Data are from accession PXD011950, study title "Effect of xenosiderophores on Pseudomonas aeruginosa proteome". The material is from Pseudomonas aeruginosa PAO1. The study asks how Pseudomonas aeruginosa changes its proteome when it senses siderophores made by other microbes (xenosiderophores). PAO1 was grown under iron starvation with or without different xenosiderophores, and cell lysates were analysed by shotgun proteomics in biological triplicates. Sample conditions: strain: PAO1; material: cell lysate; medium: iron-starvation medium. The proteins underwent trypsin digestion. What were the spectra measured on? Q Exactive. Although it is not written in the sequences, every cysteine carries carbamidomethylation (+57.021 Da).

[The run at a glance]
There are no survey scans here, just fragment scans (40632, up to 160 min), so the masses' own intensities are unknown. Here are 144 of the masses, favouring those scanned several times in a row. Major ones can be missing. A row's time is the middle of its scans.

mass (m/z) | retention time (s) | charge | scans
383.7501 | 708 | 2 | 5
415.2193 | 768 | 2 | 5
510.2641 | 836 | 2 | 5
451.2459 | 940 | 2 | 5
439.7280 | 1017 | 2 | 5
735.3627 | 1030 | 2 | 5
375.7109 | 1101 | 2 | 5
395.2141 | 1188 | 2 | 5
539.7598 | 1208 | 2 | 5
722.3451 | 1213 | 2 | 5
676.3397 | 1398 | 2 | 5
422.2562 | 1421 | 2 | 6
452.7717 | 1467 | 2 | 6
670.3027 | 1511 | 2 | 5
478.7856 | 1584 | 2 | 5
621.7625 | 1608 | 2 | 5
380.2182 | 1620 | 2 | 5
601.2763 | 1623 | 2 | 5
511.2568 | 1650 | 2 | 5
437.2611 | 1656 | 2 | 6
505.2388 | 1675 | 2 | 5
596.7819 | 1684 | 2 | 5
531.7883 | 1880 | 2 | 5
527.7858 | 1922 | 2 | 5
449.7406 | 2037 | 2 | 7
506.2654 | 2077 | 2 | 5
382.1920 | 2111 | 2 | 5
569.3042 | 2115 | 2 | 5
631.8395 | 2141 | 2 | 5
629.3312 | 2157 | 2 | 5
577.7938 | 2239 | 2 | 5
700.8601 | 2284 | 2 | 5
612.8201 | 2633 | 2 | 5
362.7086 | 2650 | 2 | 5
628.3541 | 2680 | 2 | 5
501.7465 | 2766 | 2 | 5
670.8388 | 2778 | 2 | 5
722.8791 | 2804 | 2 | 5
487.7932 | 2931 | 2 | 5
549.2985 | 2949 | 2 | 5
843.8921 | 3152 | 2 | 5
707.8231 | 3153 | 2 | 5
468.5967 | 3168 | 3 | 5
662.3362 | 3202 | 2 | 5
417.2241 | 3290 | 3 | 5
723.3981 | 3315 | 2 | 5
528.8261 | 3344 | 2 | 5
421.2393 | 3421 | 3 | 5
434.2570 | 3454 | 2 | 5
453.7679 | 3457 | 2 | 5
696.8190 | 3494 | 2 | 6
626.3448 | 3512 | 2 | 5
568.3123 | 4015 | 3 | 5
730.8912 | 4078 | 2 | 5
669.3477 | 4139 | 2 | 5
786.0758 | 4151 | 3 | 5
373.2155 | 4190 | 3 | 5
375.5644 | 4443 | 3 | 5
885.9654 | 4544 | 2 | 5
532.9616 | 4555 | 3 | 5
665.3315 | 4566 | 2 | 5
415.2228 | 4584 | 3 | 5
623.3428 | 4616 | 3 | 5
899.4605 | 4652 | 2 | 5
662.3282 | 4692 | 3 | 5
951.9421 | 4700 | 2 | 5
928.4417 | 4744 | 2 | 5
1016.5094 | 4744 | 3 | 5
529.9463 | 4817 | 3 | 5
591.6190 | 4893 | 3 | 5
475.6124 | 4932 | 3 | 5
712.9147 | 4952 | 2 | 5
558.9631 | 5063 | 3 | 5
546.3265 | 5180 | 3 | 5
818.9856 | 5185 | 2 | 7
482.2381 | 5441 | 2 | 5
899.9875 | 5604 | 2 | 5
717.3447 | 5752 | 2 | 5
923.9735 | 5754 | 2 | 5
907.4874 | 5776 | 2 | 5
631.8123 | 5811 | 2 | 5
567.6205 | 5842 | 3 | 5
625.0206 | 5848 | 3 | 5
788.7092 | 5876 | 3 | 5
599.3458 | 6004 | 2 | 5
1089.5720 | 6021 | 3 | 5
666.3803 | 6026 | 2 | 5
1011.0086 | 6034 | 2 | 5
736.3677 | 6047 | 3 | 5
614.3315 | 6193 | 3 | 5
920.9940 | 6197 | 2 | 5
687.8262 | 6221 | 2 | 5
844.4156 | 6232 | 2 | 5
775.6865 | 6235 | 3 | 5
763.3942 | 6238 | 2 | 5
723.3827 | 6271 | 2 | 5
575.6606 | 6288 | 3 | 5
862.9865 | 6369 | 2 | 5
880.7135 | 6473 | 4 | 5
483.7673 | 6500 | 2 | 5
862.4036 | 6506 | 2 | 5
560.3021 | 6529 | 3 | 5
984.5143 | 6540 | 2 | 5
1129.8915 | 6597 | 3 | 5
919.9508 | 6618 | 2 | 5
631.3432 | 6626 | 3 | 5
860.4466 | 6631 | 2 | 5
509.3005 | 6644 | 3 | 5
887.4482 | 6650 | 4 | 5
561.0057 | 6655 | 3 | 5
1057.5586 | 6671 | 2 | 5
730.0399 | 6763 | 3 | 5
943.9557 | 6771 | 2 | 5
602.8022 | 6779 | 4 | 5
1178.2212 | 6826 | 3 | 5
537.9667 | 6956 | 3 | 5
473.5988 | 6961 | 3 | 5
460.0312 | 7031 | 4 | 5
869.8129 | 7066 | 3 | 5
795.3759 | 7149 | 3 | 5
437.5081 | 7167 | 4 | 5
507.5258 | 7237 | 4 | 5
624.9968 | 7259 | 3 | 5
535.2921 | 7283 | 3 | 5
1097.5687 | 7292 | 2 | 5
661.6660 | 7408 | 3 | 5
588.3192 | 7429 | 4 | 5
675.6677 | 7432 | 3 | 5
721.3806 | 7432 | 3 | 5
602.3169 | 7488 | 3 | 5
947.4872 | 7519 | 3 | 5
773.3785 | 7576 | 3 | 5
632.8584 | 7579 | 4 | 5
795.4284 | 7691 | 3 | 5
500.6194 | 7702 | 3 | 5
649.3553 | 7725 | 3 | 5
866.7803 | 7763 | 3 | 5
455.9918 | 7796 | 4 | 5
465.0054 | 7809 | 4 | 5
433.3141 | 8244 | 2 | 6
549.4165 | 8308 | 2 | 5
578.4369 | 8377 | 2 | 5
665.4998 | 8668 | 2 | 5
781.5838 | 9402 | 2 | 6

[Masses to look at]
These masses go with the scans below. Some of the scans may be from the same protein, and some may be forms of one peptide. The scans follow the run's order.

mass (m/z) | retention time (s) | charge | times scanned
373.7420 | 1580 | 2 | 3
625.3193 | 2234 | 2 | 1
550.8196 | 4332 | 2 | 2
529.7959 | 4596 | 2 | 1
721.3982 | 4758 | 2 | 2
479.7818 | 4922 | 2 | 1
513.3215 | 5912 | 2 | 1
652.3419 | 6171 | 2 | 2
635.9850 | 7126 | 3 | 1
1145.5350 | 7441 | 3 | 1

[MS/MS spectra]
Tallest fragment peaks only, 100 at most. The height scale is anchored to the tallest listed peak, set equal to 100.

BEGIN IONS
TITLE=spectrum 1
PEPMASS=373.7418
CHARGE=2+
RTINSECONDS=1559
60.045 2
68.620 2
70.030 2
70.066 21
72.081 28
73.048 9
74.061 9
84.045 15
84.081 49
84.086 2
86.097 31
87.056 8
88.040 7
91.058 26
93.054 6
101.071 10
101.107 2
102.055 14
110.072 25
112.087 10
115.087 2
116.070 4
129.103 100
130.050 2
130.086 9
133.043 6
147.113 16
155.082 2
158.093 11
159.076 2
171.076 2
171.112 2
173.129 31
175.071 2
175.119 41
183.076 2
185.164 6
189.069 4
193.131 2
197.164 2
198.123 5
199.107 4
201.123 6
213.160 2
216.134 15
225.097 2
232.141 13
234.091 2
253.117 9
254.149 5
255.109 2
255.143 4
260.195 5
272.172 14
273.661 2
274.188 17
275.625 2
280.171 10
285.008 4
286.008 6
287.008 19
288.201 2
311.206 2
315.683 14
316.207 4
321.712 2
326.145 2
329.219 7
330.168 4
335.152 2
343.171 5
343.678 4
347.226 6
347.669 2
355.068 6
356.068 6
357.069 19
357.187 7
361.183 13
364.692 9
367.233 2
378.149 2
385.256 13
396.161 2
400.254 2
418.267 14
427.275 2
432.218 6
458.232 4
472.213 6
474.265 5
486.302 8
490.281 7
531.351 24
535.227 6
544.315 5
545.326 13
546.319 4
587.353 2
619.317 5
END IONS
Fragment annotation: [(147.113, "y1"), (260.195, "y2"), (347.226, "y3"), (418.267, "y4"), (531.351, "y5"), (216.134, "b2"), (329.219, "b3"), (400.254, "b4"), (129.103, "y1-H2O"), (130.086, "y1-NH3"), (201.123, "y4-NH3++"), (321.712, "y6-NH3++"), (198.123, "b2-H2O"), (199.107, "b2-NH3"), (311.206, "b3-H2O"), (60.045, "a1"), (84.081, "K-NH3 immonium"), (86.097, "L/I immonium"), (101.107, "K immonium")]
Likeliest peptide: SKIASIK
Confidence: 75%

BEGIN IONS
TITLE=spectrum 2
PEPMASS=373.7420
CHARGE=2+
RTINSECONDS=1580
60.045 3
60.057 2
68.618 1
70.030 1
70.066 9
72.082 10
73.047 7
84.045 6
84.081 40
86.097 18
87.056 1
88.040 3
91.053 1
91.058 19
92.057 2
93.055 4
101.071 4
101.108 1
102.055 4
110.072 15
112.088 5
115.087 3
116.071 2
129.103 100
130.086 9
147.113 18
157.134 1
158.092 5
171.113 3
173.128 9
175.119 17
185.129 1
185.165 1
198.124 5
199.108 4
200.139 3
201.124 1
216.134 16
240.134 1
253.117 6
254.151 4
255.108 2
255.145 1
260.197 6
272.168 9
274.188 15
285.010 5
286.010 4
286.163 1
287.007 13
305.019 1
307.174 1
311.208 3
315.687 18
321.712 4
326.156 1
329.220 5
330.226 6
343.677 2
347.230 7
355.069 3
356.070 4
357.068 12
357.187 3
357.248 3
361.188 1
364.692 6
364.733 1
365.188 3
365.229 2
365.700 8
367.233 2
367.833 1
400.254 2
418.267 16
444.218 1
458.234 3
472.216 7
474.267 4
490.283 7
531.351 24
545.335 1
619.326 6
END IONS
Fragment annotation: [(147.113, "y1"), (260.197, "y2"), (347.230, "y3"), (418.267, "y4"), (531.351, "y5"), (330.226, "y6++"), (216.134, "b2"), (329.220, "b3"), (400.254, "b4"), (129.103, "y1-H2O"), (130.086, "y1-NH3"), (201.124, "y4-NH3++"), (321.712, "y6-NH3++"), (198.124, "b2-H2O"), (199.108, "b2-NH3"), (311.208, "b3-H2O"), (60.045, "a1"), (364.733, "prec-H2O++"), (365.229, "prec-NH3++"), (84.081, "K-NH3 immonium"), (86.097, "L/I immonium"), (101.108, "K immonium")]
Likeliest peptide: SKIASIK
Confidence: 90%

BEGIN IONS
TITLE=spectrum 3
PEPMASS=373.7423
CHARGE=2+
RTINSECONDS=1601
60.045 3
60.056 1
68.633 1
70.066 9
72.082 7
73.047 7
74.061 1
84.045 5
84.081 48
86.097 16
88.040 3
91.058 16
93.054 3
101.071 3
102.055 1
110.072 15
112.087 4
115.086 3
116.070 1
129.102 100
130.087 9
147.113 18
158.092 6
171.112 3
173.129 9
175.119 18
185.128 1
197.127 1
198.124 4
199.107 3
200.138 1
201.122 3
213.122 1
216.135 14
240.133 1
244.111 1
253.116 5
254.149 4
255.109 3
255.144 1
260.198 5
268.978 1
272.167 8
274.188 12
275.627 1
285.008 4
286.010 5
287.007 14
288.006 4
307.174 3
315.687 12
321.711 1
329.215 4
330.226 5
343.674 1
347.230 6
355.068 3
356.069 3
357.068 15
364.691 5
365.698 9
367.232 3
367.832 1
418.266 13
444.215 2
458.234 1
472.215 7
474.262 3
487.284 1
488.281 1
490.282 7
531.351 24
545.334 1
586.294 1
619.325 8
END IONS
Same precursor as scan 2 and at about the same time. Recurring here: scan 2's b2, b3, y1, y2, y3, y4, y5 and y6++.
Fragment annotation: [(147.113, "y1"), (260.198, "y2"), (347.230, "y3"), (418.266, "y4"), (531.351, "y5"), (330.226, "y6++"), (216.135, "b2"), (329.215, "b3"), (487.284, "b5"), (129.102, "y1-H2O"), (130.087, "y1-NH3"), (201.122, "y4-NH3++"), (321.711, "y6-NH3++"), (198.124, "b2-H2O"), (199.107, "b2-NH3"), (60.045, "a1"), (84.081, "K-NH3 immonium"), (86.097, "L/I immonium")]
Likeliest peptide: SKIASIK
Confidence: 90%

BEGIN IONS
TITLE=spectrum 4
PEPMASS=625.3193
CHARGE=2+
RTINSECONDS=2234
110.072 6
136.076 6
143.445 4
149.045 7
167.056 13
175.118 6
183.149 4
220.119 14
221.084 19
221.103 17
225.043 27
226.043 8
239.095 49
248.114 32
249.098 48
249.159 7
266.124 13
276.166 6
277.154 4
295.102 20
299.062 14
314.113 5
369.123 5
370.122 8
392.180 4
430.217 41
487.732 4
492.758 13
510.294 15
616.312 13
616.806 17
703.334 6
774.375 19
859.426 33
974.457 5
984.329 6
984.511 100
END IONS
Fragment annotation: [(175.118, "y1"), (703.334, "y6"), (774.375, "y7"), (984.511, "y9"), (492.758, "y9++"), (266.124, "b2"), (248.114, "b2-H2O"), (249.098, "b2-NH3"), (616.312, "prec-H2O++"), (616.806, "prec-NH3++"), (110.072, "H immonium")]
Likeliest peptide: QHPLAAEEQAR
Confidence: 90%
From: Glutamate--cysteine ligase (gshA, Q9HTY6)

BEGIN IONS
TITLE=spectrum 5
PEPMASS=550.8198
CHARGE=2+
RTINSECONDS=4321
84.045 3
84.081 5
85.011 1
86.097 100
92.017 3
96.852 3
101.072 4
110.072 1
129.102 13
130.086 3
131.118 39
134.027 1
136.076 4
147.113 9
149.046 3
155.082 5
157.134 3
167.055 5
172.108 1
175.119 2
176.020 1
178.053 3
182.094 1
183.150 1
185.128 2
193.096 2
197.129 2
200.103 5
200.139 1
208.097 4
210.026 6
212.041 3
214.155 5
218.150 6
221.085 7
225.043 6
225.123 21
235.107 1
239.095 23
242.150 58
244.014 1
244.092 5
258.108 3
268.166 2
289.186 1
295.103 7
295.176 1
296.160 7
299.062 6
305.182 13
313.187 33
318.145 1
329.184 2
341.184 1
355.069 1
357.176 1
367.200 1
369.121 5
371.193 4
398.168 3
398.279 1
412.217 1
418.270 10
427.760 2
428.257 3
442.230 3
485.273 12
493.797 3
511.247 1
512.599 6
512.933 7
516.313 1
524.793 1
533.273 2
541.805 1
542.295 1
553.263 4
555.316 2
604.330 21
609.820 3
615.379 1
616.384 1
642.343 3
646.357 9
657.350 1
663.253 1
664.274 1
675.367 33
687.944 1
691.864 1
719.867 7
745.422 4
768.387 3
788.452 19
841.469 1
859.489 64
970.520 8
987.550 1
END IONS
Fragment annotation: [(147.113, "y1"), (218.150, "y2"), (305.182, "y3"), (418.270, "y4"), (604.330, "y6"), (675.367, "y7"), (788.452, "y8"), (859.489, "y9"), (987.550, "y10"), (242.150, "b2"), (313.187, "b3"), (129.102, "y1-H2O"), (130.086, "y1-NH3"), (200.139, "y2-H2O"), (329.184, "y7-H2O++"), (970.520, "y10-NH3"), (485.273, "y10-H2O++"), (225.123, "b2-NH3"), (295.176, "b3-H2O"), (296.160, "b3-NH3"), (214.155, "a2"), (157.134, "AL-CO internal"), (172.108, "QA-CO internal"), (185.128, "AL internal"), (200.103, "QA internal"), (258.108, "AGE internal"), (371.193, "LAGE internal"), (84.045, "E-H2O immonium"), (84.081, "K-NH3 immonium"), (86.097, "L/I immonium"), (101.072, "Q immonium")]
Likeliest peptide: LQALAGELSAK
Confidence: 99%
From: Probable short-chain dehydrogenase (PA4907, Q9HUQ6)
Further peaks fit a co-eluting peptide: AGDLVIDGSVR/2 at m/z 551.30, with y1 175.119, b3 244.092, b4 357.176, y6 646.357, y7 745.422

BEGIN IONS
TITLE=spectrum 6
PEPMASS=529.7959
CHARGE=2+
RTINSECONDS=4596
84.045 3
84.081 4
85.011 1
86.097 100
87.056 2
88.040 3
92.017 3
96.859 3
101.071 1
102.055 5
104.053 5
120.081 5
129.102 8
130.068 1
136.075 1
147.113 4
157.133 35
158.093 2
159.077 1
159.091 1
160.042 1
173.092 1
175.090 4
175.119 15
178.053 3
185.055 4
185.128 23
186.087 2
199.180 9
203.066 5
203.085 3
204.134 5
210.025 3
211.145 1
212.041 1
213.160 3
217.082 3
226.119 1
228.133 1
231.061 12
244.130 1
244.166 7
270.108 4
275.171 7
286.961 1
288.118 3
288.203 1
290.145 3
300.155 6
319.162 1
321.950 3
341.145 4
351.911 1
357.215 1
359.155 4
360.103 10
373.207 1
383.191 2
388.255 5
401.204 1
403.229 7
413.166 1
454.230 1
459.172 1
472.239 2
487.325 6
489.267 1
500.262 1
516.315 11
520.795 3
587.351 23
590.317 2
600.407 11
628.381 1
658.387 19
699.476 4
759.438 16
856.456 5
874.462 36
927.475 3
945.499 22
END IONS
Fragment annotation: [(175.119, "y1"), (290.145, "y2"), (403.229, "y3"), (516.315, "y4"), (587.351, "y5"), (658.387, "y6"), (759.438, "y7"), (874.462, "y8"), (945.499, "y9"), (185.128, "b2"), (300.155, "b3"), (401.204, "b4"), (472.239, "b5"), (158.093, "y1-NH3"), (856.456, "y8-H2O"), (383.191, "b4-H2O"), (454.230, "b5-H2O"), (157.133, "a2"), (373.207, "a4"), (173.092, "TA internal"), (217.082, "DT internal"), (226.119, "TAA-H2O internal"), (244.130, "TAA internal"), (270.108, "ADT-H2O internal"), (288.118, "ADT internal"), (357.215, "TAAL internal"), (359.155, "ADTA internal"), (86.097, "L/I immonium"), (88.040, "D immonium")]
Likeliest peptide: IADTAALLDR
Confidence: 99%
From: Glutamate--cysteine ligase (gshA, Q9HTY6)

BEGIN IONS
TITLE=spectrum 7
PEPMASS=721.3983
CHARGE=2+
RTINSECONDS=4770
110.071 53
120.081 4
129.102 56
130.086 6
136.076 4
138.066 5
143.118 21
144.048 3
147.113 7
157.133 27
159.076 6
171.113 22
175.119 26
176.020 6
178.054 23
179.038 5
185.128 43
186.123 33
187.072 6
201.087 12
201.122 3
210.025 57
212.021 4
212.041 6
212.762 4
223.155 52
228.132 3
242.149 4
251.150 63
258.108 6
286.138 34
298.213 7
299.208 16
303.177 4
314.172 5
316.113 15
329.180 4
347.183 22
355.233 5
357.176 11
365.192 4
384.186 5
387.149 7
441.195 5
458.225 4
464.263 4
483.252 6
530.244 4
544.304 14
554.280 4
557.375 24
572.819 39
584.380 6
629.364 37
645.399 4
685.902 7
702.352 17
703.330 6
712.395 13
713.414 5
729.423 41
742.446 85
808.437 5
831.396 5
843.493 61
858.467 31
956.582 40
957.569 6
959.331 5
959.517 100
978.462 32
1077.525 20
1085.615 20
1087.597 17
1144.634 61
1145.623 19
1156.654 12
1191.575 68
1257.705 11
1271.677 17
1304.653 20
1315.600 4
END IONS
Fragment annotation: [(147.113, "y1"), (645.399, "y6"), (742.446, "y7"), (843.493, "y8"), (956.582, "y9"), (1085.615, "y10"), (1156.654, "y11"), (1271.677, "y12"), (171.113, "b2"), (286.138, "b3"), (357.176, "b4"), (129.102, "y1-H2O"), (130.086, "y1-NH3"), (143.118, "a2"), (329.180, "a4"), (712.395, "prec-H2O++"), (258.108, "ADA internal"), (314.172, "AEL internal"), (316.113, "DAE internal"), (384.186, "PSAQ internal"), (387.149, "ADAE internal")]
Likeliest peptide: VADAELTPSAQVLK
Confidence: 99%
From: Glutamate--cysteine ligase (gshA, Q9HTY6)
Further peaks fit a co-eluting peptide: ALIGKTEGDAVLVR/2 at m/z 721.42, with y1 175.119, b2 185.128, b3 298.213, b4 355.233, y5 557.375, b6 584.380, b7 713.414, y7 729.423, y8 858.467, y9 959.517, y11 1144.634

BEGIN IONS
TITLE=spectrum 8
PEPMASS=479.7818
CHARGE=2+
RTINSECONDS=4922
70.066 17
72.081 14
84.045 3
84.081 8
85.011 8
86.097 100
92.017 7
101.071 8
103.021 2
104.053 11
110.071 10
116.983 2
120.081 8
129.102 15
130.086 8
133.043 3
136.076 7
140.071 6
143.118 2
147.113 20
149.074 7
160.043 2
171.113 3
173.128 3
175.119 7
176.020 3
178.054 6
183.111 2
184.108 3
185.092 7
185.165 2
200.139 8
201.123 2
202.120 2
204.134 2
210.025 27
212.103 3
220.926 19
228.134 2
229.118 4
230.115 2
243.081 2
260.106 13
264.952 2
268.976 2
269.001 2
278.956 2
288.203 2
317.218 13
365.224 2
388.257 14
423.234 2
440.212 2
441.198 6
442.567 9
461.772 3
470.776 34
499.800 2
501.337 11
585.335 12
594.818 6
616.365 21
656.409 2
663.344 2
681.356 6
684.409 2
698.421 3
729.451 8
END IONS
Fragment annotation: [(147.113, "y1"), (317.218, "y3"), (388.257, "y4"), (501.337, "y5"), (616.365, "y6"), (729.451, "y7"), (365.224, "y7++"), (230.115, "b2"), (129.102, "y1-H2O"), (130.086, "y1-NH3"), (212.103, "b2-H2O"), (440.212, "b4-H2O"), (441.198, "b4-NH3"), (681.356, "b7-H2O"), (101.071, "a1"), (202.120, "a2"), (470.776, "prec-H2O++"), (143.118, "GL-CO internal"), (171.113, "GL internal"), (201.123, "LD-CO internal"), (229.118, "LD internal"), (84.045, "Q-NH3 immonium"), (84.081, "K-NH3 immonium"), (86.097, "L/I immonium")]
Likeliest peptide: QTLDLAGLK
Confidence: 99%
From: C4-dicarboxylate transport transcriptional regulatory protein DctD (dctD, Q9HU19)

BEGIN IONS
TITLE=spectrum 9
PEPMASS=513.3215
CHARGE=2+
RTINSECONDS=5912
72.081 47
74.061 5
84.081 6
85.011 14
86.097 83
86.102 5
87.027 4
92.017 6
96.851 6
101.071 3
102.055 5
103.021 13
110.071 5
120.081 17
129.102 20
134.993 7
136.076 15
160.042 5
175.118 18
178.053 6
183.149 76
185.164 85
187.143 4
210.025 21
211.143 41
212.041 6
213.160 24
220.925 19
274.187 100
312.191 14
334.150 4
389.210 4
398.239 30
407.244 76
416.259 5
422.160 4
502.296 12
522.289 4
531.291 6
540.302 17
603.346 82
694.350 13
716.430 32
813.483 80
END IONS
Fragment annotation: [(175.118, "y1"), (274.187, "y2"), (389.210, "y3"), (502.296, "y4"), (603.346, "y5"), (716.430, "y6"), (813.483, "y7"), (407.244, "y7++"), (213.160, "b2"), (398.239, "y7-H2O++"), (185.164, "a2"), (183.149, "LP-CO internal"), (211.143, "LP internal"), (312.191, "PLT internal"), (540.302, "PLTLD internal"), (72.081, "V immonium"), (74.061, "T immonium"), (86.097, "L/I immonium")]
Likeliest peptide: VLPLTLDVR
Confidence: 99%
From: Probable short-chain dehydrogenase (PA4907, Q9HUQ6)

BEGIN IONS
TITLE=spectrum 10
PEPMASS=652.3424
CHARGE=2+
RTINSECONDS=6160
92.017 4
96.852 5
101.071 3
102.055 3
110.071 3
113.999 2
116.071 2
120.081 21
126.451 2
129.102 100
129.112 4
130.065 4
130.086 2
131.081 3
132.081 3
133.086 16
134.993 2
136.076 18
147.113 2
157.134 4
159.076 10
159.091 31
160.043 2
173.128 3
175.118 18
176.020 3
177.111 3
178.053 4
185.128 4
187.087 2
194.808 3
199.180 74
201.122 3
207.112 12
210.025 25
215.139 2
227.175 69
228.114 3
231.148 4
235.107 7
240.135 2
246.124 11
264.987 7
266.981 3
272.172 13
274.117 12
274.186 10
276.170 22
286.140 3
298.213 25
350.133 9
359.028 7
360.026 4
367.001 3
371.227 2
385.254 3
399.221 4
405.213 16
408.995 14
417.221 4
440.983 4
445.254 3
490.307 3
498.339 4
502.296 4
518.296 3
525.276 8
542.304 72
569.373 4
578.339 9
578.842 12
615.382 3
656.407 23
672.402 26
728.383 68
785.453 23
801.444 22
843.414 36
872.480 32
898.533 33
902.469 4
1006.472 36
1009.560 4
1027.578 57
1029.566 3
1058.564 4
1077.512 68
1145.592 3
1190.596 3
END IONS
Fragment annotation: [(175.118, "y1"), (274.186, "y2"), (445.254, "y4"), (542.304, "y5"), (728.383, "y6"), (843.414, "y7"), (1006.472, "y8"), (1077.512, "y9"), (1190.596, "y10"), (227.175, "b2"), (298.213, "b3"), (525.276, "y5-NH3"), (199.180, "a2"), (157.134, "LA-CO internal"), (185.128, "LA internal"), (207.112, "AY-CO internal"), (235.107, "AY internal"), (350.133, "AYD internal"), (129.112, "R immonium"), (136.076, "Y immonium"), (159.091, "W immonium")]
Likeliest peptide: LLAYDWPGNVR
Confidence: 99%
From: C4-dicarboxylate transport transcriptional regulatory protein DctD (dctD, Q9HU19)
Further peaks fit a co-eluting peptide: FKELESALLPR/2 at m/z 651.87, with y2 272.172, b2 276.170, y3 385.254, b3 405.213, y4 498.339, b4 518.296, y5 569.373, y6 656.407, y7 785.453, y8 898.533, y9 1027.578

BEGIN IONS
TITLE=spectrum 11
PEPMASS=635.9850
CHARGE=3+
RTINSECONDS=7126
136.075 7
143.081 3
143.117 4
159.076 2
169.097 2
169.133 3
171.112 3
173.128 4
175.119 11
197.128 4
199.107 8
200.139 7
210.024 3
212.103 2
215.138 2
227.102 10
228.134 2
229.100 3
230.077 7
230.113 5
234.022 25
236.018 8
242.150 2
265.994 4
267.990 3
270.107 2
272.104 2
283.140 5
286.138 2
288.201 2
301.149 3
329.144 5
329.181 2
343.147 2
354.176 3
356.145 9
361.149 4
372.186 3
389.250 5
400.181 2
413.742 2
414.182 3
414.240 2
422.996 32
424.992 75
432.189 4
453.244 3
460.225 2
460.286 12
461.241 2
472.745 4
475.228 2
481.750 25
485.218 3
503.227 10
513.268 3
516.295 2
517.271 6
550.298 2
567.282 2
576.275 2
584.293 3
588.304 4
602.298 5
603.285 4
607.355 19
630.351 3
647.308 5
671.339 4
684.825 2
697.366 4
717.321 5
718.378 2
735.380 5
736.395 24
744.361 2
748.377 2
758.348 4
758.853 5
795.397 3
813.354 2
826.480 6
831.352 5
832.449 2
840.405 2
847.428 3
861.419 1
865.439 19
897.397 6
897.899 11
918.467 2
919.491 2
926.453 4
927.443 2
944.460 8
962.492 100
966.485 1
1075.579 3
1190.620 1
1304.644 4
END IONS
Fragment annotation: [(175.119, "y1"), (288.201, "y2"), (389.250, "y3"), (460.286, "y4"), (607.355, "y5"), (736.395, "y6"), (865.439, "y7"), (962.492, "y8"), (481.750, "y8++"), (1075.579, "y9"), (1304.644, "y11"), (143.081, "b2"), (361.149, "b4"), (432.189, "b5"), (503.227, "b6"), (602.298, "b7"), (717.321, "b8"), (847.428, "y7-H2O"), (472.745, "y8-H2O++"), (414.182, "b5-H2O"), (485.218, "b6-H2O"), (813.354, "b9-H2O"), (143.117, "AV-CO internal"), (159.076, "SA internal"), (171.112, "AV internal"), (197.128, "TL-H2O internal"), (199.107, "PE-CO internal"), (200.139, "NL-CO internal"), (212.103, "SAA-H2O internal"), (215.138, "TL internal"), (227.102, "PE internal"), (228.134, "NL internal"), (230.077, "DN internal"), (230.113, "SAA internal"), (242.150, "AAV internal"), (286.138, "AVD internal"), (329.144, "VDN internal"), (329.181, "SAAV internal"), (356.145, "PEE internal"), (400.181, "AVDN internal")]
Likeliest peptide: AAMSAAVDNLPEEFATLR
Confidence: 98%
From: Probable short-chain dehydrogenase (PA4907, Q9HUQ6)

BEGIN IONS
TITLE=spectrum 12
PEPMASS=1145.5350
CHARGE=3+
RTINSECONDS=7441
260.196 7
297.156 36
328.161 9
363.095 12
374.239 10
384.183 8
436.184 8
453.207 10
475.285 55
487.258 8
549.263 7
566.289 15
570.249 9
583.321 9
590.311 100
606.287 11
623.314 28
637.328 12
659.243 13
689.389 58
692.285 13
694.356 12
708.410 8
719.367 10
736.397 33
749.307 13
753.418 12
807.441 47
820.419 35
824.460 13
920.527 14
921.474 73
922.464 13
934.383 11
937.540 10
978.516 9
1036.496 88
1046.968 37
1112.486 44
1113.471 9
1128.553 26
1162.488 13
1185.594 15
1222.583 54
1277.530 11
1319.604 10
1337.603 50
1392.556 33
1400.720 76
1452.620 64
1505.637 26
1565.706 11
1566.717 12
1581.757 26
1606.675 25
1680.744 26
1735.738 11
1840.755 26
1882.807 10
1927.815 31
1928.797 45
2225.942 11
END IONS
Fragment annotation: [(260.196, "y2"), (374.239, "y3"), (475.285, "y4"), (590.311, "y5"), (689.389, "y6"), (820.419, "y7"), (921.474, "y8"), (1036.496, "y9"), (1222.583, "y10"), (1337.603, "y11"), (1452.620, "y12"), (1565.706, "y13"), (1680.744, "y14"), (1840.755, "y15"), (1927.815, "y16"), (1112.486, "y19++"), (583.321, "b6"), (753.418, "b8"), (824.460, "b9"), (937.540, "b10"), (1319.604, "y11-H2O"), (1566.717, "y29-H2O++"), (566.289, "b6-NH3"), (623.314, "b7-NH3"), (736.397, "b8-NH3"), (807.441, "b9-NH3"), (920.527, "b10-NH3"), (297.156, "PAQ internal"), (363.095, "SCD internal"), (659.243, "PAQSCD internal")]
Likeliest peptide: GLINNAGLALGTDPAQSCDLDDWDTMVDTNIK via the M+1 peak
Confidence: 99%
From: Probable short-chain dehydrogenase (PA4907, Q9HUQ6)

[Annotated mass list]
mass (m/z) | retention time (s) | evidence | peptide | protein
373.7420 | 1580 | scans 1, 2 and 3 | SKIASIK | -
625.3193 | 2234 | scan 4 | QHPLAAEEQAR | gshA
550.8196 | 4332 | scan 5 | LQALAGELSAK | Probable short-chain dehydrogenase (Q9HUQ6)
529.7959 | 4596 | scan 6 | IADTAALLDR | gshA
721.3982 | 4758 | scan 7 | VADAELTPSAQVLK | gshA
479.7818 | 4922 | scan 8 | QTLDLAGLK | dctD
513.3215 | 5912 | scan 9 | VLPLTLDVR | Probable short-chain dehydrogenase (Q9HUQ6)
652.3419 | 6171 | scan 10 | LLAYDWPGNVR | dctD
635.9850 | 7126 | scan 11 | AAMSAAVDNLPEEFATLR | Probable short-chain dehydrogenase (Q9HUQ6)
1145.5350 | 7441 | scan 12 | GLINNAGLALGTDPAQSCDLDDWDTMVDTNIK via the M+1 peak | Probable short-chain dehydrogenase (Q9HUQ6)

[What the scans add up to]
- Scans 4, 6 and 7: 3 peptides of Glutamate--cysteine ligase (gshA, Q9HTY6). These scans cover residues 411-420, 438-451 and 477-487 of its 527 residues.
- Scans 5, 9, 11 and 12: 4 peptides of Probable short-chain dehydrogenase (PA4907, Q9HUQ6). These scans cover residues 39-49, 52-60 and 63-112 of its 253 residues.
- Scans 8 and 10: 2 peptides of C4-dicarboxylate transport transcriptional regulatory protein DctD (dctD, Q9HU19). These scans cover residues 28-36 and 360-370 of its 462 residues.